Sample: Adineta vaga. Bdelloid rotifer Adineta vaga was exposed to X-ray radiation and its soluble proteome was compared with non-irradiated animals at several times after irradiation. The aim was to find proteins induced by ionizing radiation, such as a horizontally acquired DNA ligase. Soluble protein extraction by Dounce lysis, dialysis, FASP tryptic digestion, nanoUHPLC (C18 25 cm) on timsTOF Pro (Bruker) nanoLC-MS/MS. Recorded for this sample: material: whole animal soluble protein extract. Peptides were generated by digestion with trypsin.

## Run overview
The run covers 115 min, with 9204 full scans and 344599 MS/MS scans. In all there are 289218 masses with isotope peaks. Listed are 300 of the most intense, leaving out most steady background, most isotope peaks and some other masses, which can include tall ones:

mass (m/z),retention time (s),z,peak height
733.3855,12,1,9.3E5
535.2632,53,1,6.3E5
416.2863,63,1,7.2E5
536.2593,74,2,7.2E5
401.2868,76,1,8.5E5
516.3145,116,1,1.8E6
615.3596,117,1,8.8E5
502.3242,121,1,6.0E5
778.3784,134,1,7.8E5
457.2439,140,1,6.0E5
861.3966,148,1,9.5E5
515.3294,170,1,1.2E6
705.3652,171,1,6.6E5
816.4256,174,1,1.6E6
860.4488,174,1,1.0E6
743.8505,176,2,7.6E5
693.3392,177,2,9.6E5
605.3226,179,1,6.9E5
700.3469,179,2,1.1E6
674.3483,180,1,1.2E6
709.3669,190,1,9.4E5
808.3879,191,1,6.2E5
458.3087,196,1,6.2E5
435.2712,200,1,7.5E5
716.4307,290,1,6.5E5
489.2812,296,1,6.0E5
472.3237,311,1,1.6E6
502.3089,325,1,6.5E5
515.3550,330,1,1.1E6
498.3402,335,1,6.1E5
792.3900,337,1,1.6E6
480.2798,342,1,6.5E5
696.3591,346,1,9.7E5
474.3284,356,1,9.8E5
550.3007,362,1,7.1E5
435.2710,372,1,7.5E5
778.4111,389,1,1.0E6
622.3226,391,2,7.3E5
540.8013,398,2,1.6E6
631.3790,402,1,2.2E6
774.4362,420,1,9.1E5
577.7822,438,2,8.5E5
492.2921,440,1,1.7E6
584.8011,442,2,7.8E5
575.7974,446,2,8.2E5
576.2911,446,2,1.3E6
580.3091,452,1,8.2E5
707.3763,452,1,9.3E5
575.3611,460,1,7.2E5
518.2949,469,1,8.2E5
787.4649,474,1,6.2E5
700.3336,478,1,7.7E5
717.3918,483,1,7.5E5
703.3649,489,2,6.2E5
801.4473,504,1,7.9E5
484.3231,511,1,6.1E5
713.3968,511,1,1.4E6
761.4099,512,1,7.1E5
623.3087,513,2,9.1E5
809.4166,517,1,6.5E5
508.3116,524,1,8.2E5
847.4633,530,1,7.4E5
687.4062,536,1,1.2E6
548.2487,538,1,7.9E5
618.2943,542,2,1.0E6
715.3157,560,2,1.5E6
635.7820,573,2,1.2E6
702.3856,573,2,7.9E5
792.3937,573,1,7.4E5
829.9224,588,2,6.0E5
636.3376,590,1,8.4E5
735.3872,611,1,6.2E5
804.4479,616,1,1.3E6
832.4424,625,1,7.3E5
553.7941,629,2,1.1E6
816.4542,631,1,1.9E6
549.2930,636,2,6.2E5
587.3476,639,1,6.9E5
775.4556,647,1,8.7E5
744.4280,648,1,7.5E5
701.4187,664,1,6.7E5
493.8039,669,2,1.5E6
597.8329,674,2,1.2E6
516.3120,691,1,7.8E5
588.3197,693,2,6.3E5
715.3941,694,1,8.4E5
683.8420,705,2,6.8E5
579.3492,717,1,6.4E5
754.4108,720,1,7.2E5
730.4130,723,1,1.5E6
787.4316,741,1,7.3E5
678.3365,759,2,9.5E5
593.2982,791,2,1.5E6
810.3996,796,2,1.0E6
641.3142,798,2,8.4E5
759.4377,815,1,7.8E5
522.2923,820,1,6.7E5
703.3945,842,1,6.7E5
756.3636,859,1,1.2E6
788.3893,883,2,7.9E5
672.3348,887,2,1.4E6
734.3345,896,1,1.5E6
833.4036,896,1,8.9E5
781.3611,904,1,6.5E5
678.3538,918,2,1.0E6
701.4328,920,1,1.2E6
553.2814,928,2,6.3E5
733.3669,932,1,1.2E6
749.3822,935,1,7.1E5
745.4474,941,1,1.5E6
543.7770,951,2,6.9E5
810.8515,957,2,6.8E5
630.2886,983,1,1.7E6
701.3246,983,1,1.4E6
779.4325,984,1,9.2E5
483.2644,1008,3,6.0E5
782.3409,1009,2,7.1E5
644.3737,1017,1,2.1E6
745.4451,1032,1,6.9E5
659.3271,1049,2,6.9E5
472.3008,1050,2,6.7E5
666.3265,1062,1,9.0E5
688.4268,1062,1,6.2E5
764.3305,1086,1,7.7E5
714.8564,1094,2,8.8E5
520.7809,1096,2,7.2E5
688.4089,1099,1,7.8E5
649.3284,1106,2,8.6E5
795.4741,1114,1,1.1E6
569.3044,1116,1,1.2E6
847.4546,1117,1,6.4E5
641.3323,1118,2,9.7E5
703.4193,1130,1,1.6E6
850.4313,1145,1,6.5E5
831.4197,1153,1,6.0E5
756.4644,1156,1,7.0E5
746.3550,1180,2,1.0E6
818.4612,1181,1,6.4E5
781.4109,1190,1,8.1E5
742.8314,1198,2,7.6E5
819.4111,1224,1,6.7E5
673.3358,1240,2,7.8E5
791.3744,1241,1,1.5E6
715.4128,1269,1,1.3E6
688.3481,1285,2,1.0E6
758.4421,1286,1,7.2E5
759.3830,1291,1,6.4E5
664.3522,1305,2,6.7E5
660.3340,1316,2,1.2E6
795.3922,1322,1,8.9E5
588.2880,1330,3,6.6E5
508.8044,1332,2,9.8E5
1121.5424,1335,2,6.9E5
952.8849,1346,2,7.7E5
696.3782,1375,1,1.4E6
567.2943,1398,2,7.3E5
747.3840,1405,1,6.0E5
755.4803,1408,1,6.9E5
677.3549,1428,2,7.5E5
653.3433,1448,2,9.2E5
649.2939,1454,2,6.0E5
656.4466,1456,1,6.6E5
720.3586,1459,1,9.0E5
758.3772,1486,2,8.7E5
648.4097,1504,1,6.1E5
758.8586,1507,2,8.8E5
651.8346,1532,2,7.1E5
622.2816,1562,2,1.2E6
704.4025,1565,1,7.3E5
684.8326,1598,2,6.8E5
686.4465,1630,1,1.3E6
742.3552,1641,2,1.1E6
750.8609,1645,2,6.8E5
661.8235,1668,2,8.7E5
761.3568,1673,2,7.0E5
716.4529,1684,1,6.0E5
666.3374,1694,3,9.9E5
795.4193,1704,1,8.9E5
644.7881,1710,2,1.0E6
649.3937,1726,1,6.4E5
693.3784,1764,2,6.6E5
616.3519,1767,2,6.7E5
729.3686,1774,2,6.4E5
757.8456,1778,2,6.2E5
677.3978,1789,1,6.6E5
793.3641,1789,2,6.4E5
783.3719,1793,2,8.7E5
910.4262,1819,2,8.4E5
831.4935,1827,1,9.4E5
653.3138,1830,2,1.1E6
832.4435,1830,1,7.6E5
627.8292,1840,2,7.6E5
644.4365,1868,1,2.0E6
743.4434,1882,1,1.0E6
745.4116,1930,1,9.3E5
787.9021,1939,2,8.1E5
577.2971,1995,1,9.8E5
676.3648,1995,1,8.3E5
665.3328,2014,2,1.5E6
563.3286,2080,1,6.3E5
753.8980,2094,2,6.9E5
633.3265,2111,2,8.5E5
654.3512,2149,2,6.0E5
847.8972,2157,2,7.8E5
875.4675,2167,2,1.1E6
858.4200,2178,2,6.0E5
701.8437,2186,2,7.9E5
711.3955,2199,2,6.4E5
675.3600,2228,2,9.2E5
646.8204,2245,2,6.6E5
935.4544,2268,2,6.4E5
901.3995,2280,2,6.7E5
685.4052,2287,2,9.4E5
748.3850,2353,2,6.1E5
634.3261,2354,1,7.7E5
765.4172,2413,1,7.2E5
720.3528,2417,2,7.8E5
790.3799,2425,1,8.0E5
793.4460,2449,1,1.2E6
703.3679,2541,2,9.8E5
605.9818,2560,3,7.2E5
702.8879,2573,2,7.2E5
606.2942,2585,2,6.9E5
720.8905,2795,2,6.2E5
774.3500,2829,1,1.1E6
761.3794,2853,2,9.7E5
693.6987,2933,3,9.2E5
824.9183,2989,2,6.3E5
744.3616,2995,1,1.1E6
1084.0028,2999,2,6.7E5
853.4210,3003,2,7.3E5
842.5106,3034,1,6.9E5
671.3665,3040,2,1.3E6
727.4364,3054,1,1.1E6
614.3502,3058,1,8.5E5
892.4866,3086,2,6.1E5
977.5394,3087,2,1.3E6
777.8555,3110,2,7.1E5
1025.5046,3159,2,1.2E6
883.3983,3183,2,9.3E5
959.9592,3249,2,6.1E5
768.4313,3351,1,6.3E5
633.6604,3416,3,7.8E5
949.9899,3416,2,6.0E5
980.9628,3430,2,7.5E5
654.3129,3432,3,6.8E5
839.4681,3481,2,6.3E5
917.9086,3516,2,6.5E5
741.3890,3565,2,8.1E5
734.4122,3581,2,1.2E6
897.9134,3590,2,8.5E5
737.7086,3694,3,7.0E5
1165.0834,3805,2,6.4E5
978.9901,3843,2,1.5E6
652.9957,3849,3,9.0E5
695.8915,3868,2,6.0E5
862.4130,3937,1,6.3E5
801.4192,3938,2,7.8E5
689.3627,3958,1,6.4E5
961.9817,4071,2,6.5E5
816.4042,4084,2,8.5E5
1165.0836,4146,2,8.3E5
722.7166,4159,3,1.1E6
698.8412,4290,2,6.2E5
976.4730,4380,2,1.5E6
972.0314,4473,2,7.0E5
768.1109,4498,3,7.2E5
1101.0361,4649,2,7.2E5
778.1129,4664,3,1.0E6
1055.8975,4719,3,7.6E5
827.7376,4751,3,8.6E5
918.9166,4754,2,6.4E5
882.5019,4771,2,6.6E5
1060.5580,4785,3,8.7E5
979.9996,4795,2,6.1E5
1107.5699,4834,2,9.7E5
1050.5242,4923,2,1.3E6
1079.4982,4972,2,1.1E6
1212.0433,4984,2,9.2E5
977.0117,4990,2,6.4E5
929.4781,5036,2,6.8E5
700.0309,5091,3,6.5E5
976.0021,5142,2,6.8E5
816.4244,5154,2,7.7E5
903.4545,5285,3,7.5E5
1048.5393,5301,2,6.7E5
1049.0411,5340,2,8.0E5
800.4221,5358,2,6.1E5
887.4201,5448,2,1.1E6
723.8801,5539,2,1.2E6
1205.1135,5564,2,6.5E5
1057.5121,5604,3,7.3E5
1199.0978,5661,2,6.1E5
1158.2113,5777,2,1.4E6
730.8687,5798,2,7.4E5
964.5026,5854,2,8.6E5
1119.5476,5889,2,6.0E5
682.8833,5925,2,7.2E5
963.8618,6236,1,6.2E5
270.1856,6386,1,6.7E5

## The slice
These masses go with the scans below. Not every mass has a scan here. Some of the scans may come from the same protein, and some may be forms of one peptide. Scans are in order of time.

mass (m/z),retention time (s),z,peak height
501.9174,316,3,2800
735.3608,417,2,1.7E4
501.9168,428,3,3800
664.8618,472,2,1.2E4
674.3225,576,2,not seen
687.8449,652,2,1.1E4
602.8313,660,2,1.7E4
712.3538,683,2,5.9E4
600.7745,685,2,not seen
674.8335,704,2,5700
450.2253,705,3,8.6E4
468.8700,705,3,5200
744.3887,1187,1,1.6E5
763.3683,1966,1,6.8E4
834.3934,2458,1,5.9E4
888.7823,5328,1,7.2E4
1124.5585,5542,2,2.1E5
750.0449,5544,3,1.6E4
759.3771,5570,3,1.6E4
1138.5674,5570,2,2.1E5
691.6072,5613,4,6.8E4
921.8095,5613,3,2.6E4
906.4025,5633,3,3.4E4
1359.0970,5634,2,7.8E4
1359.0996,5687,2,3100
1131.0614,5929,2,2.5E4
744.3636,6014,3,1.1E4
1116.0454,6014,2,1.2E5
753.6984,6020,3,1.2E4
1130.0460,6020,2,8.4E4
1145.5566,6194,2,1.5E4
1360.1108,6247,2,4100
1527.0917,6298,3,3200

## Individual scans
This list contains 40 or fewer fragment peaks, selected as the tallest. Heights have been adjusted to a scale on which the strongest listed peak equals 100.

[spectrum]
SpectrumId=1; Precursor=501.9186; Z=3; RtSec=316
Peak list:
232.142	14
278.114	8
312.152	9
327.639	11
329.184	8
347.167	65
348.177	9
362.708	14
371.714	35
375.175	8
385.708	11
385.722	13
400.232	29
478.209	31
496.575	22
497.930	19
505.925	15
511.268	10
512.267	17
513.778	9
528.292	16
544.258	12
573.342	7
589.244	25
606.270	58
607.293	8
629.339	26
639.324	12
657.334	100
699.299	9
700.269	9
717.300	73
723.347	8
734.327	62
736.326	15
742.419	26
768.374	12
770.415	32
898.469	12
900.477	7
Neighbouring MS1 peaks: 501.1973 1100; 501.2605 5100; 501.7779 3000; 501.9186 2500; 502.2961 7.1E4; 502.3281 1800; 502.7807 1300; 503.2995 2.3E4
Ion assignments:
232.142	y2
347.167	y3
385.708	b6(2+)
400.232	b3
478.209	y4
511.268	b4-NH3
513.778	b8(2+)
528.292	b4
589.244	y5-NH3
606.270	y5
629.339	a5
639.324	b5-H2O
657.334	b5
717.300	y6-NH3
734.327	y6
742.419	a6
770.415	b6
898.469	b7
Peptide call: RKDQEIQQMS(+27.99)GR [0.90]
From: a variant or close relative of Myosin heavy chain (EDS130_LOCUS17796, A0A814KYG7, Adineta ricciae)

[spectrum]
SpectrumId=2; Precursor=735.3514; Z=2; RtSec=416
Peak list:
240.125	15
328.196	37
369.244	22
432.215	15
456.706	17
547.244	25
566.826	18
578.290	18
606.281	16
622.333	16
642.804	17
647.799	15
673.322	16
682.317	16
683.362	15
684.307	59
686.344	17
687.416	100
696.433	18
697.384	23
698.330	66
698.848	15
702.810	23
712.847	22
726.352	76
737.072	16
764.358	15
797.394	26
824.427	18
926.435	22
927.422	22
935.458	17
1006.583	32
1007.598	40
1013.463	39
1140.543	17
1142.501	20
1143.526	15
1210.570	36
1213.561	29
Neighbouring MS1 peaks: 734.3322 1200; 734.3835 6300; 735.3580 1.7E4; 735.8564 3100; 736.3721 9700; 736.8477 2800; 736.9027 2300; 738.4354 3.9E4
Ion assignments:
328.196	b3
432.215	y4
547.244	y5
642.804	y12(2+)
673.322	b6
684.307	y6
726.352	prec-H2O(2+)
797.394	y7
926.435	y8
1013.463	y9
1142.501	y10
1213.561	y11
Peptide call: K(+57.02)AAESELHDAADR [0.85]
From: a variant or close relative of Myosin heavy chain (EDS130_LOCUS17796, A0A814KYG7, Adineta ricciae)

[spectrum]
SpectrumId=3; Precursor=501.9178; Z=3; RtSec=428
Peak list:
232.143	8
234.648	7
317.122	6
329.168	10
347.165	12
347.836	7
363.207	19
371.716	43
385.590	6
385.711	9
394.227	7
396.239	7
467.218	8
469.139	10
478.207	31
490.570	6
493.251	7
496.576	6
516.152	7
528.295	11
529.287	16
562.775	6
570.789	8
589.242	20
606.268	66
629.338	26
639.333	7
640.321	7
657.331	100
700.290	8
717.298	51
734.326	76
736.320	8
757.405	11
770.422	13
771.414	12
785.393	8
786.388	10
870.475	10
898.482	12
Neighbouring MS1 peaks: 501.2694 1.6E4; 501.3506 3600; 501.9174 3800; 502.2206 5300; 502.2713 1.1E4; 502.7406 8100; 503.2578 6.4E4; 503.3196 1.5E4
Same precursor as scan 1, but 2 min later. Recurring here: scan 1's b6, b6(2+), b7, y2, y3, y4, y5 and y6.
Ion assignments:
232.143	y2
329.168	b5(2+)
347.165	y3
385.711	b6(2+)
478.207	y4
528.295	b4
589.242	y5-NH3
606.268	y5
629.338	a5
639.333	b5-H2O
657.331	b5
717.298	y6-NH3
734.326	y6
770.422	b6
870.475	a7
898.482	b7
Peptide call: RKDQEIQQMS(+27.99)GR [0.90]
From: a variant or close relative of Myosin heavy chain (EDS130_LOCUS17796, A0A814KYG7, Adineta ricciae)

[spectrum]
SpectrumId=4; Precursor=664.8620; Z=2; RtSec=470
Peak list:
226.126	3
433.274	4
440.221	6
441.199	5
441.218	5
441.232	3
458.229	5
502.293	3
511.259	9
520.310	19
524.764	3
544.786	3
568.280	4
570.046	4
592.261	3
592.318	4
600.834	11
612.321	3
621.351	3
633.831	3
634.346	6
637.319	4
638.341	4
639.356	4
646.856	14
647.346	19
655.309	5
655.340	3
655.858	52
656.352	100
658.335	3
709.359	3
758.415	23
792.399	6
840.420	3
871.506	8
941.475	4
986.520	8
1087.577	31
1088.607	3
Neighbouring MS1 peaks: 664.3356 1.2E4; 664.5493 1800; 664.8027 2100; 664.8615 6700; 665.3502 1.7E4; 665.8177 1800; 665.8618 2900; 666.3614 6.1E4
Ion assignments:
433.274	y3
440.221	b4-H2O
441.199	b4-NH3
458.229	b4
502.293	y4-H2O
511.259	internal-THSK(+57.02)
520.310	y4
592.318	y10-NH3(2+)
600.834	y10(2+)
639.356	y5-H2O
655.340	b6-NH3
655.858	prec-H2O(2+)
656.352	prec-NH3(2+)
758.415	y6
792.399	b7-NH3
871.506	y7
986.520	y8
1087.577	y9
Peptide call: QITDLTHSK(+57.02)TK [0.65] or QITDLTHSKTK(+57.02) [0.05]
Positional isomers that this scan does not fully resolve.
From: a variant or close relative of Myosin heavy chain (EDS130_LOCUS17796, A0A814KYG7, Adineta ricciae), if the peptide is right

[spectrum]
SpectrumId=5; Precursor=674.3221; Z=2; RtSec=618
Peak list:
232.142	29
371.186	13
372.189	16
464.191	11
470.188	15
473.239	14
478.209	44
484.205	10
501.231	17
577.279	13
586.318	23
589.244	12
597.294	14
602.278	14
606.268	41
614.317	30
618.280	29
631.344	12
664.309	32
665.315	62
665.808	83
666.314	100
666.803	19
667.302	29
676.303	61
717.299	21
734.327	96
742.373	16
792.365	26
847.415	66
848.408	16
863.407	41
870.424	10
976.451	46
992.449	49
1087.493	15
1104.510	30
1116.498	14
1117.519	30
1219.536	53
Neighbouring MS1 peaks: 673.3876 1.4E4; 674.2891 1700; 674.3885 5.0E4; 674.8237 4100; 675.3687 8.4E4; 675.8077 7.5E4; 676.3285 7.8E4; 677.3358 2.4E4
Relative to scan 3, this peptide measures about 156.10 Da lighter. Recurring here: that scan's y2, y4, y5 and y6. Shifted by that mass: scan 3's b4 to 372.189 (b3 here), b5 to 501.231 (b4 here), b6 to 614.317 (b5 here), b7 to 742.373 (b6 here).
Ion assignments:
232.142	y2
372.189	b3
473.239	a4
478.209	y4
484.205	b4-NH3
501.231	b4
586.318	a5
589.244	y5-NH3
597.294	b5-NH3
606.268	y5
614.317	b5
665.315	prec-H2O(2+)
665.808	prec-NH3(2+)
666.314	prec-NH3(2+) iso1
717.299	y6-NH3
734.327	y6
742.373	b6
847.415	y7
870.424	b7
976.451	y8
1087.493	y9-NH3
1104.510	y9
1116.498	b9
1219.536	y10
Peptide call: KDQEIQQMS(+27.99)GR [0.90]
From: a variant or close relative of Myosin heavy chain (EDS130_LOCUS17796, A0A814KYG7, Adineta ricciae)

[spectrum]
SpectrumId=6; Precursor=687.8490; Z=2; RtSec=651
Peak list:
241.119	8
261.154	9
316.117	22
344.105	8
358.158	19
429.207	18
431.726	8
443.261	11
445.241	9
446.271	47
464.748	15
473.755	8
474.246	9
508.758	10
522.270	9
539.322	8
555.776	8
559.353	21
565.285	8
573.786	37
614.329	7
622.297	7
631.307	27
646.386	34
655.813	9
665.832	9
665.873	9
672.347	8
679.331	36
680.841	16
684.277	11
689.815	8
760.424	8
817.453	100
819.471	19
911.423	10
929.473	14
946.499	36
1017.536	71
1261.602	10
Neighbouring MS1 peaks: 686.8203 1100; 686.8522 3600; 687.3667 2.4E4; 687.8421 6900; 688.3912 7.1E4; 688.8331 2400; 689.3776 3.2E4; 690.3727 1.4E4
Ion assignments:
261.154	y3
358.158	b3
443.261	internal-SLK(+57.02)G
446.271	y4
464.748	y9-H2O(2+)
473.755	y9(2+)
559.353	y5
565.285	y11-NH3(2+)
573.786	y11(2+)
622.297	y12-H2O(2+)
631.307	y12(2+)
646.386	y6
679.331	prec-NH3(2+)
760.424	y7
817.453	y8
911.423	b9-H2O
929.473	y9-NH3
946.499	y9
1017.536	y10
1261.602	y12
Peptide call: LDEAEGNSLK(+57.02)GGK [0.70]
From: a variant or close relative of Myosin heavy chain (EDS130_LOCUS17796, A0A814KYG7, Adineta ricciae), if the peptide is right

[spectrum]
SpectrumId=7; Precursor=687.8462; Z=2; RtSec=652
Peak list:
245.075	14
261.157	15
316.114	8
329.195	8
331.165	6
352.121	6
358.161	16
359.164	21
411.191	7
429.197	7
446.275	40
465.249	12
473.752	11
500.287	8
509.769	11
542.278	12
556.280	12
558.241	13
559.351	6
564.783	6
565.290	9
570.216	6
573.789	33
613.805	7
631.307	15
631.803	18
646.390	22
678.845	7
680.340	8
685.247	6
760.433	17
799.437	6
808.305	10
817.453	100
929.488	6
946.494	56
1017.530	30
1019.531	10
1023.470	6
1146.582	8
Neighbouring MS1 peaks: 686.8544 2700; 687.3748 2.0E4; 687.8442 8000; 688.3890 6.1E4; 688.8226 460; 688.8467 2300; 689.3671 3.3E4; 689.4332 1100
Ion assignments:
245.075	internal-DE
261.157	y3
316.114	internal-DEA
358.161	b3
411.191	b4-H2O
429.197	b4
446.275	y4
473.752	y9(2+)
500.287	internal-NSLK(+57.02)
558.241	b5
559.351	y5
564.783	y11-H2O(2+)
573.789	y11(2+)
631.307	y12(2+)
631.803	y12(2+) iso1
646.390	y6
678.845	prec-H2O(2+)
760.433	y7
799.437	y8-H2O
817.453	y8
946.494	y9
1017.530	y10
1146.582	y11
Peptide call: LDEAEGNSLK(+57.02)GGK [0.70]
From: a variant or close relative of Myosin heavy chain (EDS130_LOCUS17796, A0A814KYG7, Adineta ricciae), if the peptide is right

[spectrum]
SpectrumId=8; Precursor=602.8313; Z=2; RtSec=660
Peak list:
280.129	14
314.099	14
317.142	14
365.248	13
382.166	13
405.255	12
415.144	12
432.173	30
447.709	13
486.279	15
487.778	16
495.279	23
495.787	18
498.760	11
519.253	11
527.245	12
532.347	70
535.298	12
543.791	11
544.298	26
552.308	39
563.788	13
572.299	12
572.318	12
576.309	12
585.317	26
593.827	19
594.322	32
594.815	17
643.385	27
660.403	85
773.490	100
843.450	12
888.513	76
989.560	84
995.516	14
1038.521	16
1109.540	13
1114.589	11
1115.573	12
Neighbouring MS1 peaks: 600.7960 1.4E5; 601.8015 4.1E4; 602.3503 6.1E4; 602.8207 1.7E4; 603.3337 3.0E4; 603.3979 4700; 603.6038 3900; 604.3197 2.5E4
Ion assignments:
317.142	b3
415.144	b4-NH3
432.173	b4
486.279	y8-H2O(2+)
495.279	y8(2+)
527.245	b5-H2O
532.347	y4
543.791	y9-NH3(2+)
552.308	y9(2+)
593.827	prec-H2O(2+)
594.322	prec-NH3(2+)
643.385	y5-NH3
660.403	y5
773.490	y6
888.513	y7
989.560	y8
Peptide call: TNTDLQK(+57.02)SLK [0.70]
From: a variant or close relative of Myosin heavy chain (EDS130_LOCUS17796, A0A814KYG7, Adineta ricciae), if the peptide is right

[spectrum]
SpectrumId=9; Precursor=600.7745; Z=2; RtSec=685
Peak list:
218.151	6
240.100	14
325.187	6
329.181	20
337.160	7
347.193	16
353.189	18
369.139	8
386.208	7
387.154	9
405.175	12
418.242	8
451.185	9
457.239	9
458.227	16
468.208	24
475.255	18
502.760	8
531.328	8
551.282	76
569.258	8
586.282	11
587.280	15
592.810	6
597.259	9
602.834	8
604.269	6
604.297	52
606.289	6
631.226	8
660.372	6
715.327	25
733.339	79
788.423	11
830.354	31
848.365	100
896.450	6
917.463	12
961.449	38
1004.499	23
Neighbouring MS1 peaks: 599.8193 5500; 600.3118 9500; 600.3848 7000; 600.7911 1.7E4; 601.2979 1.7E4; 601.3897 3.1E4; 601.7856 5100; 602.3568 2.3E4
Ion assignments:
218.151	y2
240.100	b2
325.187	a3
329.181	y3-H2O
347.193	y3
353.189	b3
369.139	internal-EEQ-H2O
387.154	internal-EEQ
451.185	b4-NH3
457.239	y4-H2O
458.227	y4-NH3
468.208	b4
475.255	y4
569.258	a5
586.282	y5-H2O
597.259	b5
604.297	y5
715.327	y6-H2O
733.339	y6
830.354	y7-H2O
848.365	y7
961.449	y8
Peptide call: (-18.01)-EQLDEEQEAK [0.75]
From: a variant or close relative of Myosin heavy chain (EDS130_LOCUS17796, A0A814KYG7, Adineta ricciae), if the peptide is right

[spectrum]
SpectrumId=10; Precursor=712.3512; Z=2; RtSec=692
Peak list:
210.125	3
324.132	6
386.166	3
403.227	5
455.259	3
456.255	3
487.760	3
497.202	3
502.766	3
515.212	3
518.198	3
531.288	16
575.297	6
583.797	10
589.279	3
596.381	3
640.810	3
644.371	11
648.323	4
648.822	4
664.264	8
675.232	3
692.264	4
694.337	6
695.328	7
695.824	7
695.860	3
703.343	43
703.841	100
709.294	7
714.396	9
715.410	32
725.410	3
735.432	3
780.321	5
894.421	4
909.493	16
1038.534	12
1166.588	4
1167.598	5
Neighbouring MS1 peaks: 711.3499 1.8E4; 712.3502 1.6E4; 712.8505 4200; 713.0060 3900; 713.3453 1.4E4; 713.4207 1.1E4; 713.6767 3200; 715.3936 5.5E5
Ion assignments:
324.132	internal-EH(+57.02)
386.166	b3
403.227	y3
497.202	b4-H2O
515.212	b4
531.288	y4
575.297	y9-NH3(2+)
583.797	y9(2+)
644.371	y5
648.323	y10(2+)
648.822	y10(2+) iso1
692.264	b5-NH3
703.343	prec-H2O(2+)
703.841	prec-NH3(2+)
709.294	b5
715.410	y6
780.321	b6
909.493	y7
1038.534	y8
1166.588	y9
Peptide call: QEQEH(+57.02)ALQVER [0.90]
From: a variant or close relative of Myosin heavy chain (EDS130_LOCUS17796, A0A814KYG7, Adineta ricciae)

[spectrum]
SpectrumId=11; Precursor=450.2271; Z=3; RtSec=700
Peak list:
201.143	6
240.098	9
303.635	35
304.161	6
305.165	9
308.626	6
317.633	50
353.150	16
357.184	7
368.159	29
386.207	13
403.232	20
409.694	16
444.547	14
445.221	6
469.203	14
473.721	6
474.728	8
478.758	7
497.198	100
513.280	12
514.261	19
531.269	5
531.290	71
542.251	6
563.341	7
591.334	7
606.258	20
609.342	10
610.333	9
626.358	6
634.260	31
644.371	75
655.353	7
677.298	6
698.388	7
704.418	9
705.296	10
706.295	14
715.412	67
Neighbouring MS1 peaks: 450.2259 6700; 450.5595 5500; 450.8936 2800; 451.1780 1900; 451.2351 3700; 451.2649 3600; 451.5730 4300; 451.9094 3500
Ion assignments:
240.098	b2-H2O
304.161	y2
308.626	b5-H2O(2+)
317.633	b5(2+)
353.150	b6(2+)
368.159	b3-H2O
386.207	y3-NH3
403.232	y3
409.694	b7(2+)
444.547	prec-NH3(3+)
469.203	a4
473.721	b8(2+)
497.198	b4
513.280	y4-H2O
514.261	y4-NH3
531.290	y4
626.358	y5-H2O
634.260	b5
644.371	y5
677.298	a6
698.388	y6-NH3
705.296	b6
715.412	y6
Peptide call: QEQE(-18.01)HALQVER [0.50] or QE(-18.01)QEHALQVER [0.40]
Positional isomers that this scan does not fully resolve.
From: a variant or close relative of Myosin heavy chain (EDS130_LOCUS17796, A0A814KYG7, Adineta ricciae)

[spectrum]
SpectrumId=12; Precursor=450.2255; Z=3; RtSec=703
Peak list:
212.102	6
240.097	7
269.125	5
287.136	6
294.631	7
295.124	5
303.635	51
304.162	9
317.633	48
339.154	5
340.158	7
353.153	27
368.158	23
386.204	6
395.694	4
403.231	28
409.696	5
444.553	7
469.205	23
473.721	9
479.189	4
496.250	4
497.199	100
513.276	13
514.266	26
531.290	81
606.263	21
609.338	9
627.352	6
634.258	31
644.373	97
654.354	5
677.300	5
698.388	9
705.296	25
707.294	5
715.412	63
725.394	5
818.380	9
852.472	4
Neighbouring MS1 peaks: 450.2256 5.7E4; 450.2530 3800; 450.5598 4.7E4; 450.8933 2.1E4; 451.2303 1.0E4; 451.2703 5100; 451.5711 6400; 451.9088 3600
Compared with scan 10, this peptide measures about 75.03 Da lighter. The peaks in common include that scan's y3, y4, y5 and y6. Moved by the same mass: that scan's b5 to 634.258, b6 to 705.296.
Ion assignments:
240.097	b2-H2O
287.136	y2-NH3
304.162	y2
317.633	b5(2+)
353.153	b6(2+)
368.158	b3-H2O
386.204	y3-NH3
403.231	y3
409.696	b7(2+)
444.553	prec-NH3(3+)
469.205	a4
473.721	b8(2+)
479.189	b4-H2O
497.199	b4
513.276	y4-H2O
514.266	y4-NH3
531.290	y4
606.263	a5
627.352	y5-NH3
634.258	b5
644.373	y5
677.300	a6
698.388	y6-NH3
705.296	b6
715.412	y6
818.380	b7
852.472	y7
Peptide call: QEQE(-18.01)HALQVER [0.50] or QE(-18.01)QEHALQVER [0.35]
Positional isomers that this scan does not fully resolve.
From: a variant or close relative of Myosin heavy chain (EDS130_LOCUS17796, A0A814KYG7, Adineta ricciae)

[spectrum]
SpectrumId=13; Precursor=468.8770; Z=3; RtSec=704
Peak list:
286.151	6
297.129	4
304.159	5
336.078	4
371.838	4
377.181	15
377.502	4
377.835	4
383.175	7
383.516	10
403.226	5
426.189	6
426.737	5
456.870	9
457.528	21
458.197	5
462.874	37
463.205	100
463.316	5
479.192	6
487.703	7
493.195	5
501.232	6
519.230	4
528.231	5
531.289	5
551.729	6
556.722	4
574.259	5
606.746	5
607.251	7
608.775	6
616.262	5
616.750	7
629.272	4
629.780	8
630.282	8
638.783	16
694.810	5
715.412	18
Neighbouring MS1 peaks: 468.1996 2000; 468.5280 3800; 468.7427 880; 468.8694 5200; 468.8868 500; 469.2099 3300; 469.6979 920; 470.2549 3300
Relative to scan 10, this peptide measures about 19.08 Da lighter. Shared peaks include scan 10's y3, y4 and y6. Moved by the same mass, divided by the ion's charge: that scan's y9(2+) to 574.259, y10(2+) to 638.783.
Ion assignments:
286.151	y2-H2O
304.159	y2
383.175	y9(3+)
403.226	y3
426.189	y10(3+)
426.737	y7(2+)
462.874	prec-H2O(3+)
463.205	prec-NH3(3+)
493.195	b8-NH3(2+)
501.232	y8-H2O(2+)
531.289	y4
574.259	y9(2+)
606.746	b10-H2O(2+)
607.251	b10-NH3(2+)
629.780	y10-H2O(2+)
630.282	y10-H2O(2+) iso1
638.783	y10(2+)
715.412	y6
Peptide call: QEQEHALQVER with a calcium ion in place of two protons (+37.947 Da) (unlocalised) [0.90]
From: a variant or close relative of Myosin heavy chain (EDS130_LOCUS17796, A0A814KYG7, Adineta ricciae)

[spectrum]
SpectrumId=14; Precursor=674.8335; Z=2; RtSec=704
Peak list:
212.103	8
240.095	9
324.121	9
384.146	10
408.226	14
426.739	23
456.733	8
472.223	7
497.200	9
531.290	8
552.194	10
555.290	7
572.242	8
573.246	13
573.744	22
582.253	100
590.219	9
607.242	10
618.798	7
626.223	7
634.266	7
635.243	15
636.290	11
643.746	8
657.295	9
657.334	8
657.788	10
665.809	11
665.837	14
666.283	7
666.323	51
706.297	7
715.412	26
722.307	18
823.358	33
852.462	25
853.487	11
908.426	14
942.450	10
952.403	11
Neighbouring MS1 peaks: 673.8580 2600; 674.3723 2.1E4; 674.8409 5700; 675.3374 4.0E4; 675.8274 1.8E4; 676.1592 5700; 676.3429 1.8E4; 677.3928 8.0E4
Ion assignments:
212.103	a2
240.095	b2
426.739	y7(2+)
497.200	b4
531.290	y4
555.290	y9(2+)
666.323	prec-NH3(2+)
715.412	y6
852.462	y7
Peptide call: QE(-18.01)QEHALQVER [0.35]
From: a variant or close relative of Myosin heavy chain (EDS130_LOCUS17796, A0A814KYG7, Adineta ricciae), if the peptide is right

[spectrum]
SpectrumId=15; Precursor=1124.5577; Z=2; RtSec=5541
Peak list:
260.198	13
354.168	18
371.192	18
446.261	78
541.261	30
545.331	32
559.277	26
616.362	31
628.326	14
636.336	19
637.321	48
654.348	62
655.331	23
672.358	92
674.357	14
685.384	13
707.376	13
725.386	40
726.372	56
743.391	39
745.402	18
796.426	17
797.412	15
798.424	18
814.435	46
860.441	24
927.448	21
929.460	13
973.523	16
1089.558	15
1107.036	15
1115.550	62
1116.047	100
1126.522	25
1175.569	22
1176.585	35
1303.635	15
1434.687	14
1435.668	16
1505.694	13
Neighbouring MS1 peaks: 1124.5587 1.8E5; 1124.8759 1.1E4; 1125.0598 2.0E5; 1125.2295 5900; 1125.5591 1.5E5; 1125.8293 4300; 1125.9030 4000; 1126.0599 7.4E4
Ion assignments:
260.198	y2
354.168	b3-NH3
371.192	b3
446.261	y4
541.261	b5-H2O
545.331	y5
559.277	b5
616.362	y6
654.348	b6-H2O
655.331	b6-NH3
672.358	b6
725.386	b7-H2O
726.372	b7-NH3
743.391	b7
745.402	y7
796.426	b8-H2O
797.412	b8-NH3
814.435	b8
860.441	y8
973.523	y9
1115.550	prec-H2O(2+)
1116.047	prec-NH3(2+)
1434.687	y13
1505.694	y14
Peptide call: QLESTIAAM(+15.99)QADLDEAVGELK [0.99]
From: a variant or close relative of Myosin heavy chain (EDS130_LOCUS17796, A0A814KYG7, Adineta ricciae)

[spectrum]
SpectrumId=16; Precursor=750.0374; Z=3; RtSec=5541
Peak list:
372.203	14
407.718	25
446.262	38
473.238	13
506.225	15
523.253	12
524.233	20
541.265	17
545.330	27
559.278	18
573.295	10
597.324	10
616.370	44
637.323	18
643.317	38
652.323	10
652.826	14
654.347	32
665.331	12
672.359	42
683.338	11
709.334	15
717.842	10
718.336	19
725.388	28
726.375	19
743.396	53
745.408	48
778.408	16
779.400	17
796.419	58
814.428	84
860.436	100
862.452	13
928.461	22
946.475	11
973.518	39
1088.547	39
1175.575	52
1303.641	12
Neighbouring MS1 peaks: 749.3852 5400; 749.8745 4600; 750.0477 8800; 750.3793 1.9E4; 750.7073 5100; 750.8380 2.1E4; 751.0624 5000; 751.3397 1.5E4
Same neutral mass as scan 15, at another charge and at about the same time. Recurring here: scan 15's b7, b8, y4, y5, y6, y7, y8 and y9.
Ion assignments:
446.262	y4
541.265	b5-H2O
545.330	y5
559.278	b5
616.370	y6
654.347	b6-H2O
672.359	b6
709.334	y13-NH3(2+)
717.842	y13(2+)
725.388	b7-H2O
726.375	b7-NH3
743.396	b7
745.408	y7
796.419	b8-H2O
814.428	b8
860.436	y8
973.518	y9
1088.547	y10
Peptide call: QLESTIAAM(+15.99)QADLDEAVGELK [0.99]
From: a variant or close relative of Myosin heavy chain (EDS130_LOCUS17796, A0A814KYG7, Adineta ricciae)

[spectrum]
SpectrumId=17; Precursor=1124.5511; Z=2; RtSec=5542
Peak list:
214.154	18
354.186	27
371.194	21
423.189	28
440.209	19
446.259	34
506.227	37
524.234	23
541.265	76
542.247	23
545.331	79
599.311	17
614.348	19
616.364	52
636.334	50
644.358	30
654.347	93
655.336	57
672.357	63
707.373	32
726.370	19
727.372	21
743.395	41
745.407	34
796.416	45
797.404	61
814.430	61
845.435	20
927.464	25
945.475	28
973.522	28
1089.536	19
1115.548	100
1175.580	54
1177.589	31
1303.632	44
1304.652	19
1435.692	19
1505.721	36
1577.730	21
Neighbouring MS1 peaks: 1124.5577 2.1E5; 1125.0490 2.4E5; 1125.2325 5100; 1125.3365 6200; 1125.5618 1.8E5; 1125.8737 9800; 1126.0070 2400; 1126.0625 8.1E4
Same neutral mass as scan 16, at another charge and at about the same time. Recurring here: that scan's b6, b7, b8, y4, y5, y6, y7 and y9.
Ion assignments:
214.154	a2
371.194	b3
440.209	b4-H2O
446.259	y4
541.265	b5-H2O
542.247	b5-NH3
545.331	y5
616.364	y6
644.358	a6
654.347	b6-H2O
655.336	b6-NH3
672.357	b6
726.370	b7-NH3
743.395	b7
745.407	y7
796.416	b8-H2O
797.404	b8-NH3
814.430	b8
845.435	y16(2+)
973.522	y9
1089.536	b10
1115.548	prec-H2O(2+)
1505.721	y14
Peptide call: QLESTIAAM(+15.99)QADLDEAVGELK [0.99]
From: a variant or close relative of Myosin heavy chain (EDS130_LOCUS17796, A0A814KYG7, Adineta ricciae)

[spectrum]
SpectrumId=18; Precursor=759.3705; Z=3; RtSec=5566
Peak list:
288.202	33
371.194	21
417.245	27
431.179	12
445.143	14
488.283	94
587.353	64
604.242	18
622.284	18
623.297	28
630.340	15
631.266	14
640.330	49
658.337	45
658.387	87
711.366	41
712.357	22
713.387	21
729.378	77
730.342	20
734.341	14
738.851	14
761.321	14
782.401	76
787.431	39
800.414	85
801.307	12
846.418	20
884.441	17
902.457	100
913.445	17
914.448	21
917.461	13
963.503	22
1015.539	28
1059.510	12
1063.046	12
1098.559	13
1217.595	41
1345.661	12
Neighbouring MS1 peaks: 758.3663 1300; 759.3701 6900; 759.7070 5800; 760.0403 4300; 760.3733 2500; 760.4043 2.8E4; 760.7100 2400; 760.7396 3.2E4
Ion assignments:
371.194	b3
630.340	a6
640.330	b6-H2O
658.337	b6
711.366	b7-H2O
712.357	b7-NH3
729.378	b7
730.342	y13-NH3(2+)
782.401	b8-H2O
800.414	b8
913.445	b9-H2O
1059.510	b10
1345.661	y12
Peptide call: QLESTVAAMQADLDEAITELK [0.90]
From: a variant or close relative of Myosin heavy chain (EDS130_LOCUS17796, A0A814KYG7, Adineta ricciae)

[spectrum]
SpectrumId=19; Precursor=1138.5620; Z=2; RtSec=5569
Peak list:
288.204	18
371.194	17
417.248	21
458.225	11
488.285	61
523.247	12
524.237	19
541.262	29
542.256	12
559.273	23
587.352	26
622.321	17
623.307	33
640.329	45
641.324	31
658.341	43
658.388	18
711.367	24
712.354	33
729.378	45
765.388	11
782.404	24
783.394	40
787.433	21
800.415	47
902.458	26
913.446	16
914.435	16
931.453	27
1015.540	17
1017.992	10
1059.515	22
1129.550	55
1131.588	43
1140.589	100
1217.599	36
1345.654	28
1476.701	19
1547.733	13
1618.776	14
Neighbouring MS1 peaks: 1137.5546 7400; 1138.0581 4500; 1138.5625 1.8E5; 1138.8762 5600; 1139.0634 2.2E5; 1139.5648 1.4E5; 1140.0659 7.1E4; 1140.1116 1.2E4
Same neutral mass as scan 18, in a different charge state and at about the same time. Shared peaks include that scan's b3, b6, b7, b8 and b10.
Ion assignments:
371.194	b3
458.225	b4
541.262	b5-H2O
559.273	b5
640.329	b6-H2O
658.341	b6
711.367	b7-H2O
712.354	b7-NH3
729.378	b7
765.388	y14-H2O(2+)
782.404	b8-H2O
783.394	b8-NH3
800.415	b8
913.446	b9-H2O
914.435	b9-NH3
931.453	b9
1017.992	y19(2+)
1059.515	b10
1129.550	prec-H2O(2+)
Peptide call: QLESTVAAMQADLDEAITELK [0.90]
From: a variant or close relative of Myosin heavy chain (EDS130_LOCUS17796, A0A814KYG7, Adineta ricciae)

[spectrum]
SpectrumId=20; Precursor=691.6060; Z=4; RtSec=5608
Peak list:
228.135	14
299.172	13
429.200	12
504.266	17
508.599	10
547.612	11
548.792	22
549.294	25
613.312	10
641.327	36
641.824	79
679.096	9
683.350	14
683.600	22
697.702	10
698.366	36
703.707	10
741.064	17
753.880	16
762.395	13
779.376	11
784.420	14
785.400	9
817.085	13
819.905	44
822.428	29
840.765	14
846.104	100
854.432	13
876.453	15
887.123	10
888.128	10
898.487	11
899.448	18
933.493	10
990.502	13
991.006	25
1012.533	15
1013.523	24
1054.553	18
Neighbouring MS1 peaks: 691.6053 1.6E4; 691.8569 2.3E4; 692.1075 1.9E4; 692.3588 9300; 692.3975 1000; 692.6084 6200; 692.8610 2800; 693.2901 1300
Ion assignments:
228.135	b2
299.172	b3
429.200	internal-LADE
504.266	y4
508.599	y14(3+)
548.792	y10(2+)
549.294	y10(2+) iso1
613.312	y11(2+)
641.327	y5
641.824	y12(2+)
698.366	y13(2+)
741.064	y20(3+)
753.880	y14-NH3(2+)
762.395	y14(2+)
784.420	b7
819.905	y15(2+)
822.428	y22(3+)
846.104	y23(3+)
854.432	y7
876.453	y16(2+)
899.448	b8
990.502	y18(2+)
991.006	y18(2+) iso1
1012.533	b9
1054.553	y19(2+)
Peptide call: NLADEIKDLIDQLGEGGKNVHELDK [0.55] or NLADEIKDLIDQLGEGGKNVHDLEK [0.45]
Different peptides fit this precursor.
From: a variant or close relative of Myosin heavy chain (EDS130_LOCUS17796, A0A814KYG7, Adineta ricciae), if the peptide is right

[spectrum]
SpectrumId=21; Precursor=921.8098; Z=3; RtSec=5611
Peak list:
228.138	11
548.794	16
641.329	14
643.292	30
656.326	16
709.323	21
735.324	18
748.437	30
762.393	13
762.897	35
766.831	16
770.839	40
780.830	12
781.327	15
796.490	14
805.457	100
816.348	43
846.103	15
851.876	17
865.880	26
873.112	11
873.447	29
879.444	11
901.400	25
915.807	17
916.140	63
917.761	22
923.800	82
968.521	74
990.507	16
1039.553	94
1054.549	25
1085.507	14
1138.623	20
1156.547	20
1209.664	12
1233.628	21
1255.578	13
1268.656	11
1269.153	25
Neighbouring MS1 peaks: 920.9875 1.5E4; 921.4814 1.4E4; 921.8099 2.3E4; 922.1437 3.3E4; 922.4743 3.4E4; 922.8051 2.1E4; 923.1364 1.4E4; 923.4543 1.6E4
Ion assignments:
228.138	b2
548.794	y10(2+)
641.329	y5
656.326	b6
762.393	y14(2+)
846.103	y23(3+)
915.807	prec-H2O(3+)
916.140	prec-NH3(3+)
990.507	y18(2+)
1039.553	y9
1054.549	y19(2+)
1268.656	y23(2+)
1269.153	y23(2+) iso1
Peptide call: NLADEIKDLIDQLGEGGKNVHELDK [0.50] or NLADEIKDLIDQLGEGGKNVHDLEK [0.40]
Different peptides fit this precursor.
From: a variant or close relative of Myosin heavy chain (EDS130_LOCUS17796, A0A814KYG7, Adineta ricciae), if the peptide is right

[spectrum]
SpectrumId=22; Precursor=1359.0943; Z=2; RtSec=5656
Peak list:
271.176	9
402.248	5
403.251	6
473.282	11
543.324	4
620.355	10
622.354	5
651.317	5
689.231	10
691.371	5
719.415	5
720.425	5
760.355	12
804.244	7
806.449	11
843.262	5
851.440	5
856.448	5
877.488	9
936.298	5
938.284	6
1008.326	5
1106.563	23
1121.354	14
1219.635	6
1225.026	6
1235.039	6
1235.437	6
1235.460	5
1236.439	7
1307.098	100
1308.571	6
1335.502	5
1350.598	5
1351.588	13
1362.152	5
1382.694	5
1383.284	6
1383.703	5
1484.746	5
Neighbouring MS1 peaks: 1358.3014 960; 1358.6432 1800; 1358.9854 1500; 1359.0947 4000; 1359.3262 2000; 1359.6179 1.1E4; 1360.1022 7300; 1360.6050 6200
Ion assignments:
271.176	y2-NH3
402.248	y3
473.282	y4
620.355	y5
689.231	b5
719.415	y6
804.244	b6
806.449	y7
856.448	y15(2+)
877.488	y8
1106.563	y10
1121.354	b9
1219.635	y11
1225.026	y21-H2O(2+)
1335.502	b11
1350.598	prec-NH3(2+)
1382.694	y12
1383.703	y12 iso1
Peptide call: YSC(+57.02)YDDMADLTYLNDASVFANLR [0.99]
From: a variant or close relative of Myosin heavy chain (EDS130_LOCUS17796, A0A814KYG7, Adineta ricciae)

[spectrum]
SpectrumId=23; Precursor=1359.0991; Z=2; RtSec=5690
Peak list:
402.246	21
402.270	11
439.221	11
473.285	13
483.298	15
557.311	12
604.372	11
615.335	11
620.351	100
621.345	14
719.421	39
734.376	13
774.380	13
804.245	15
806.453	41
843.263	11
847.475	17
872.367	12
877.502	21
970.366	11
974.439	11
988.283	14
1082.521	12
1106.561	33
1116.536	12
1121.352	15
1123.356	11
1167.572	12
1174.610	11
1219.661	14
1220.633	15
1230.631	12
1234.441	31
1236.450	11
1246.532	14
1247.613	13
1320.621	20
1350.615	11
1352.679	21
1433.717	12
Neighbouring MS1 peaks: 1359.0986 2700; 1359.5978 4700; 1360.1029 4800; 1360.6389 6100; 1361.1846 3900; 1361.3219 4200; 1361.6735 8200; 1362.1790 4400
Same precursor as scan 22. Shared peaks include that scan's y3, y4, y5, y6, y7, y8, y10 and y11.
Ion assignments:
402.246	y3
473.285	y4
620.351	y5
719.421	y6
804.245	b6
806.453	y7
877.502	y8
1106.561	y10
1121.352	b9
1219.661	y11
1234.441	b10
Peptide call: YSC(+57.02)YDDMADLTYLNDASVFANLR [0.99]
From: a variant or close relative of Myosin heavy chain (EDS130_LOCUS17796, A0A814KYG7, Adineta ricciae)

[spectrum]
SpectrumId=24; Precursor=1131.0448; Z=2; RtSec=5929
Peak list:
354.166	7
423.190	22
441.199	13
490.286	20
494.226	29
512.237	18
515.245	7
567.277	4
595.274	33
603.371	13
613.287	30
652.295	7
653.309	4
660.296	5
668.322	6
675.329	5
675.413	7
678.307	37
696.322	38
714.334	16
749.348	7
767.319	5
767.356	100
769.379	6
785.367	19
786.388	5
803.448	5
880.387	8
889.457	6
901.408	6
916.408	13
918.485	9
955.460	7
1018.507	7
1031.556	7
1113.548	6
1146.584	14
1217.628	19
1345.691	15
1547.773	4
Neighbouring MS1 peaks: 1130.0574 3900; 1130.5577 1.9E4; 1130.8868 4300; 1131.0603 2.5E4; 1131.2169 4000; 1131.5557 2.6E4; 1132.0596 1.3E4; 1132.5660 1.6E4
Ion assignments:
354.166	b3
423.190	b4-H2O
441.199	b4
490.286	y4
494.226	b5-H2O
512.237	b5
595.274	b6-H2O
603.371	y5
613.287	b6
696.322	b7-H2O
714.334	b7
767.356	b8-H2O
785.367	b8
803.448	y7
916.408	b9
918.485	y8
1031.556	y9
1146.584	y10
1217.628	y11
1345.691	y12
1547.773	y14
Peptide call: (-17.03)-QLESATTAMQADLDEALTELK [0.99]
From: a variant or close relative of Myosin heavy chain (EDS130_LOCUS17796, A0A814KYG7, Adineta ricciae)

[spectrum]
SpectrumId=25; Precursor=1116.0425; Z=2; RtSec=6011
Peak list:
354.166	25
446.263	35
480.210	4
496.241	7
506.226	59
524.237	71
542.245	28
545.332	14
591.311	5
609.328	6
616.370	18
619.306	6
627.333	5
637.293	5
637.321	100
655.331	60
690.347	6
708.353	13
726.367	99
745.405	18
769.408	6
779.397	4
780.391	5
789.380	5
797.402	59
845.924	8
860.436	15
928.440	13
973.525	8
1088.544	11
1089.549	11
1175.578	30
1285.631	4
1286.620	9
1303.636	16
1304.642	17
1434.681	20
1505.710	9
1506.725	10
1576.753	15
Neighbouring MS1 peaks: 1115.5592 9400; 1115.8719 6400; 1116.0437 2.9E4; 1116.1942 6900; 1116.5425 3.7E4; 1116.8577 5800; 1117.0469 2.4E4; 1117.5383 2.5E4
Relative to scan 17, this peptide measures about 17.02 Da lighter. The peaks in common include scan 17's y4, y5, y6, y7, y9 and y14. Moved by the same mass: that scan's b6 to 655.331, b7 to 726.367, b8 to 797.402.
Ion assignments:
354.166	b3
446.263	y4
524.237	b5-H2O
542.245	b5
545.332	y5
616.370	y6
627.333	a6
637.321	b6-H2O
655.331	b6
708.353	b7-H2O
726.367	b7
745.405	y7
769.408	a8
779.397	b8-H2O
797.402	b8
860.436	y8
973.525	y9
1088.544	y10
1089.549	y10 iso1
1434.681	y13
1505.710	y14
1506.725	y14 iso1
1576.753	y15
Peptide call: (-17.03)-QLESTIAAM(+15.99)QADLDEAVGELK [0.99]
From: a variant or close relative of Myosin heavy chain (EDS130_LOCUS17796, A0A814KYG7, Adineta ricciae)

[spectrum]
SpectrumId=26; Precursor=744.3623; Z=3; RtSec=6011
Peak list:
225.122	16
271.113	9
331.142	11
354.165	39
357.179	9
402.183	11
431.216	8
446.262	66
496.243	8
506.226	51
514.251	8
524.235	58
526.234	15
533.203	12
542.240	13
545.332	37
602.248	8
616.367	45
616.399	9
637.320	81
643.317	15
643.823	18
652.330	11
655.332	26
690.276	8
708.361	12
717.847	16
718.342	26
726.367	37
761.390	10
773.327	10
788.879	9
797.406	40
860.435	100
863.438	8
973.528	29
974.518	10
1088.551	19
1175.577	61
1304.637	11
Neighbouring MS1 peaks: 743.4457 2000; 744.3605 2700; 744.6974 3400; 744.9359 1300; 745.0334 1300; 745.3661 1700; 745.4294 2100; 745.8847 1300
Same neutral mass as scan 25, at another charge and at about the same time. Recurring here: scan 25's b7, b8, y4, y5, y6, y8, y9 and y10.
Ion assignments:
225.122	b2
354.165	b3
357.179	internal-EAVG
431.216	internal-LEST
446.262	y4
514.251	a5
524.235	b5-H2O
542.240	b5
545.332	y5
616.367	y6
637.320	b6-H2O
655.332	b6
708.361	b7-H2O
717.847	y13(2+)
718.342	y13(2+) iso1
726.367	b7
788.879	y15(2+)
797.406	b8
860.435	y8
973.528	y9
1088.551	y10
Peptide call: (-17.03)-QLESTIAAM(+15.99)QADLDEAVGELK [0.99]
From: a variant or close relative of Myosin heavy chain (EDS130_LOCUS17796, A0A814KYG7, Adineta ricciae)

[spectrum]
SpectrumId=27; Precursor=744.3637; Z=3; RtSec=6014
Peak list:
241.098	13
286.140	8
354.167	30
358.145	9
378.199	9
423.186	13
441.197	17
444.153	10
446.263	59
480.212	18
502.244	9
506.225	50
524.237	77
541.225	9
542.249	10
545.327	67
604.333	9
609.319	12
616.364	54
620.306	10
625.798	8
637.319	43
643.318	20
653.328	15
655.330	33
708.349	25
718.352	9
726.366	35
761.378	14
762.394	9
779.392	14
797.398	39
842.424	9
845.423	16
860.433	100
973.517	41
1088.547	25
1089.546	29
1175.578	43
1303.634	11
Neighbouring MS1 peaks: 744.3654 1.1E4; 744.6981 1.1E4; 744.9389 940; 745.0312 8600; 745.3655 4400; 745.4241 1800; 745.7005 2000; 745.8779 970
The same neutral mass as scan 25, in a different charge state and at about the same time. Shared peaks include that scan's b7, b8, y4, y5, y6, y8, y9 and y10.
Ion assignments:
286.140	internal-VGE
354.167	b3
423.186	b4-H2O
441.197	b4
446.263	y4
524.237	b5-H2O
542.249	b5
545.327	y5
616.364	y6
637.319	b6-H2O
655.330	b6
708.349	b7-H2O
726.366	b7
779.392	b8-H2O
797.398	b8
842.424	y8-H2O
845.423	y16(2+)
860.433	y8
973.517	y9
1088.547	y10
1089.546	y10 iso1
Peptide call: (-17.03)-QLESTIAAM(+15.99)QADLDEAVGELK [0.99]
From: a variant or close relative of Myosin heavy chain (EDS130_LOCUS17796, A0A814KYG7, Adineta ricciae)

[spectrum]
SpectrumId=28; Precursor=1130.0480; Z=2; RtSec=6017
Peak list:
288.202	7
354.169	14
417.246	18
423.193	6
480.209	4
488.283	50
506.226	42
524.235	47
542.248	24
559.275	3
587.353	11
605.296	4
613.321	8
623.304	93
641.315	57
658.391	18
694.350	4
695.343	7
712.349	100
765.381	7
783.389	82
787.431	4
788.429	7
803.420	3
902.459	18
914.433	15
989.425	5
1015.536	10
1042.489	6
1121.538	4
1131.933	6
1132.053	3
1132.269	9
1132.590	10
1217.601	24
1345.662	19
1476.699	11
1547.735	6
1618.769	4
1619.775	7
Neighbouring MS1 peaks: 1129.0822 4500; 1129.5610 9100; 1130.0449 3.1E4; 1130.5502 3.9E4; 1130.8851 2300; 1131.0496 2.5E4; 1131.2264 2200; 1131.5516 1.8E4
Against scan 18, the neutral mass is about 17.01 Da lighter. Shared peaks include that scan's y12. Shifted by that mass: that scan's b6 to 641.315, b8 to 783.389, b10 to 1042.489.
Ion assignments:
354.169	b3
423.193	b4-H2O
524.235	b5-H2O
542.248	b5
613.321	a6
623.304	b6-H2O
641.315	b6
694.350	b7-H2O
712.349	b7
765.381	b8-H2O
783.389	b8
914.433	b9
1042.489	b10
1121.538	prec-NH3(2+)
1345.662	y12
1476.699	y13
1547.735	y14
1618.769	y15
1619.775	y15 iso1
Peptide call: (-17.03)-QLESTVAAMQADLDEAITELK [0.90]
From: a variant or close relative of Myosin heavy chain (EDS130_LOCUS17796, A0A814KYG7, Adineta ricciae)

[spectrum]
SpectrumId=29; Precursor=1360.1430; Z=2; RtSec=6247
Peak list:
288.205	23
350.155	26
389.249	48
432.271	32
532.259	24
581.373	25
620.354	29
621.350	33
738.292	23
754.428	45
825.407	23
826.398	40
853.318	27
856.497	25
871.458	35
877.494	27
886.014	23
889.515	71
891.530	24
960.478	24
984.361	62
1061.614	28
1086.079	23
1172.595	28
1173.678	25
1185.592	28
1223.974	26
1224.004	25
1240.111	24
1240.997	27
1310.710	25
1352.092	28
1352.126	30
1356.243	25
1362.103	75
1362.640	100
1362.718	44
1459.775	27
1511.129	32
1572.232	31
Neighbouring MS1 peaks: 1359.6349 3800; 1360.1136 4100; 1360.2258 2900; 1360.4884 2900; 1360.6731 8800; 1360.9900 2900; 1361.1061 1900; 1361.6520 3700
Ion assignments:
288.205	y2
350.155	b2
389.249	y3
738.292	b5
853.318	b6
984.361	b7
1185.592	y21(2+)
Peptide call: YWC(+57.02)IDDMADLTYLNDASVLATLR [0.90]
From: a variant or close relative of Myosin heavy chain (EDS130_LOCUS17796, A0A814KYG7, Adineta ricciae)

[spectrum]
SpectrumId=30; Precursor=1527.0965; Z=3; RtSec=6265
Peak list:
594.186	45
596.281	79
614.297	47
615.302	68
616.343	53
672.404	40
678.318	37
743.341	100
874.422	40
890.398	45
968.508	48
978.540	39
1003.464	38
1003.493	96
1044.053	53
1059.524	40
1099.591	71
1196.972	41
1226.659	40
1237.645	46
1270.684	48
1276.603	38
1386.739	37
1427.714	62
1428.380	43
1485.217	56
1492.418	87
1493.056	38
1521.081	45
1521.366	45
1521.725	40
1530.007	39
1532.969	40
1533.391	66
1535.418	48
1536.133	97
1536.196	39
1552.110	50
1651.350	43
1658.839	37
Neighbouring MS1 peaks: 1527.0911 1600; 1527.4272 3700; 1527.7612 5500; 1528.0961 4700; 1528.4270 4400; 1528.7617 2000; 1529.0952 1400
Ion assignments:
596.281	b5-H2O
614.297	b5
616.343	y5
743.341	b6
874.422	y7
890.398	b7
978.540	y17(2+)
1003.464	y8
1003.493	b8
1099.591	y19(2+)
1521.081	prec-H2O(3+)
Peptide call: EGIQWEFIDFGMDLQAC(+57.02)IDLIEKPMGILSILEEEC(+57.02)IVPK [0.60]
From: a variant or close relative of Myosin heavy chain (EDS130_LOCUS17796, A0A814KYG7, Adineta ricciae), if the peptide is right

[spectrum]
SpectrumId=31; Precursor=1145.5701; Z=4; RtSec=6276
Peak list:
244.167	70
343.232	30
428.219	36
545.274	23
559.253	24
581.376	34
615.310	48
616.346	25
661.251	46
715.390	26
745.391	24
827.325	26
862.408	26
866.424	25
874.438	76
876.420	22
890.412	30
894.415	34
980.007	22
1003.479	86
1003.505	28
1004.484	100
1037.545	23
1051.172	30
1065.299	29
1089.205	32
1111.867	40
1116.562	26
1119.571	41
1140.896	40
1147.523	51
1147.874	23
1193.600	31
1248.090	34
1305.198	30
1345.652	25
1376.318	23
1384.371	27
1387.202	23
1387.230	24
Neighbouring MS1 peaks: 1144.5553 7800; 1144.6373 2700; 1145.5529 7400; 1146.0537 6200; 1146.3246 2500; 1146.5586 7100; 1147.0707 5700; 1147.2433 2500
Ion assignments:
244.167	y2
343.232	y3
428.219	b4
616.346	y5
715.390	y12(2+)
745.391	y6
862.408	a7
874.438	y7
890.412	b7
1003.479	b8
1004.484	b8 iso1
1116.562	y9
Peptide call: EGIQWEFIDFGMDLQAC(+57.02)IDLIEKPMGILSILEEEC(+57.02)IVPK [0.90]
From: a variant or close relative of Myosin heavy chain (EDS130_LOCUS17796, A0A814KYG7, Adineta ricciae)

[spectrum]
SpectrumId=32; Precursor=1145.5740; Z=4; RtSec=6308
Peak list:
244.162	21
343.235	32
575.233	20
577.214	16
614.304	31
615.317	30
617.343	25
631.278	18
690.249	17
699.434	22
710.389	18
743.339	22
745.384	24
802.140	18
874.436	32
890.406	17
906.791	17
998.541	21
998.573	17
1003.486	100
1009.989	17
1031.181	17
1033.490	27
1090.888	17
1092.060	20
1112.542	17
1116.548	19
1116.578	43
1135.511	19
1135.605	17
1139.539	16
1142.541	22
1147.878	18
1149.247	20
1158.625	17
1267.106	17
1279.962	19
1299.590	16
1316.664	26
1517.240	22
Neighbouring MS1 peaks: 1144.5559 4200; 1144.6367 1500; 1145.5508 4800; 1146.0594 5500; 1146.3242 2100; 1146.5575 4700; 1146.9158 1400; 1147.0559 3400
Same precursor as scan 31. Shared peaks include scan 31's b7, b8, y2, y3, y6, y7 and y9.
Ion assignments:
244.162	y2
343.235	y3
614.304	b5
615.317	y10(2+)
743.339	b6
745.384	y6
874.436	y7
890.406	b7
1003.486	b8
1116.548	y9
1316.664	y11
Peptide call: EGIQWEFIDFGMDLQAC(+57.02)IDLIEKPMGILSILEEEC(+57.02)IVPK [0.90]
From: a variant or close relative of Myosin heavy chain (EDS130_LOCUS17796, A0A814KYG7, Adineta ricciae)

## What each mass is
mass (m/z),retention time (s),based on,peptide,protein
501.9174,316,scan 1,RKDQEIQQMS(+27.99)GR,a variant or close relative of Myosin heavy chain (A0A814KYG7)
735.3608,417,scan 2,K(+57.02)AAESELHDAADR,a variant or close relative of Myosin heavy chain (A0A814KYG7)
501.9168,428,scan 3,RKDQEIQQMS(+27.99)GR,a variant or close relative of Myosin heavy chain (A0A814KYG7)
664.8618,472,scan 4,QITDLTHSK(+57.02)TK (uncertain),"a variant or close relative of Myosin heavy chain (A0A814KYG7), if the peptide is right"
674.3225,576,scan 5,KDQEIQQMS(+27.99)GR,a variant or close relative of Myosin heavy chain (A0A814KYG7)
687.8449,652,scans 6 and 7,LDEAEGNSLK(+57.02)GGK (uncertain),"a variant or close relative of Myosin heavy chain (A0A814KYG7), if the peptide is right"
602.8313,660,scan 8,TNTDLQK(+57.02)SLK (uncertain),"a variant or close relative of Myosin heavy chain (A0A814KYG7), if the peptide is right"
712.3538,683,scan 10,QEQEH(+57.02)ALQVER,a variant or close relative of Myosin heavy chain (A0A814KYG7)
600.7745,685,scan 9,(-18.01)-EQLDEEQEAK (uncertain),"a variant or close relative of Myosin heavy chain (A0A814KYG7), if the peptide is right"
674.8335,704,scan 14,QE(-18.01)QEHALQVER (only a guess),"a variant or close relative of Myosin heavy chain (A0A814KYG7), if the peptide is right"
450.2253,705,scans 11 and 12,QEQE(-18.01)HALQVER (site uncertain),a variant or close relative of Myosin heavy chain (A0A814KYG7)
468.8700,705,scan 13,"QEQEHALQVER plus a calcium ion in place of two protons (+37.947 Da), site not determined",a variant or close relative of Myosin heavy chain (A0A814KYG7)
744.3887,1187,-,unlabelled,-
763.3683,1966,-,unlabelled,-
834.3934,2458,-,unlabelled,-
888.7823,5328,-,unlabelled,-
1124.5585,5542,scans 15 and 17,QLESTIAAM(+15.99)QADLDEAVGELK,a variant or close relative of Myosin heavy chain (A0A814KYG7)
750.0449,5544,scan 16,QLESTIAAM(+15.99)QADLDEAVGELK,a variant or close relative of Myosin heavy chain (A0A814KYG7)
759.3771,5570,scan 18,QLESTVAAMQADLDEAITELK,a variant or close relative of Myosin heavy chain (A0A814KYG7)
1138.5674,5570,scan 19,QLESTVAAMQADLDEAITELK,a variant or close relative of Myosin heavy chain (A0A814KYG7)
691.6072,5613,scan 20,NLADEIKDLIDQLGEGGKNVHELDK (uncertain),"a variant or close relative of Myosin heavy chain (A0A814KYG7), if the peptide is right"
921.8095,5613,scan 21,NLADEIKDLIDQLGEGGKNVHELDK (only a guess),"a variant or close relative of Myosin heavy chain (A0A814KYG7), if the peptide is right"
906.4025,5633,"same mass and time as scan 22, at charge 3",YSC(+57.02)YDDMADLTYLNDASVFANLR,a variant or close relative of Myosin heavy chain (A0A814KYG7)
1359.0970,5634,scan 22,YSC(+57.02)YDDMADLTYLNDASVFANLR,a variant or close relative of Myosin heavy chain (A0A814KYG7)
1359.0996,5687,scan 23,YSC(+57.02)YDDMADLTYLNDASVFANLR,a variant or close relative of Myosin heavy chain (A0A814KYG7)
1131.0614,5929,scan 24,(-17.03)-QLESATTAMQADLDEALTELK,a variant or close relative of Myosin heavy chain (A0A814KYG7)
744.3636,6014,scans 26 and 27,(-17.03)-QLESTIAAM(+15.99)QADLDEAVGELK,a variant or close relative of Myosin heavy chain (A0A814KYG7)
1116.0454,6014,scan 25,(-17.03)-QLESTIAAM(+15.99)QADLDEAVGELK,a variant or close relative of Myosin heavy chain (A0A814KYG7)
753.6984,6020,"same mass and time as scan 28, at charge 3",(-17.03)-QLESTVAAMQADLDEAITELK,a variant or close relative of Myosin heavy chain (A0A814KYG7)
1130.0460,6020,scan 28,(-17.03)-QLESTVAAMQADLDEAITELK,a variant or close relative of Myosin heavy chain (A0A814KYG7)
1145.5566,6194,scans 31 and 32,EGIQWEFIDFGMDLQAC(+57.02)IDLIEKPMGILSILEEEC(+57.02)IVPK,a variant or close relative of Myosin heavy chain (A0A814KYG7)
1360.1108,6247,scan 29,YWC(+57.02)IDDMADLTYLNDASVLATLR,a variant or close relative of Myosin heavy chain (A0A814KYG7)
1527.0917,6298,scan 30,EGIQWEFIDFGMDLQAC(+57.02)IDLIEKPMGILSILEEEC(+57.02)IVPK (uncertain),"a variant or close relative of Myosin heavy chain (A0A814KYG7), if the peptide is right"

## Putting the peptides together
- Scans 1, 2, 3, 5, 10, 11, 12, 13, 15, 16, 17, 18, 19, 22, 23, 24, 25, 26, 27, 28, 29, 31 and 32: 10 peptides of Myosin heavy chain (EDS130_LOCUS17796, A0A814KYG7, Adineta ricciae) or of its close relatives. Scans 4, 6, 7, 8, 9, 14, 20, 21 and 30 may belong here too.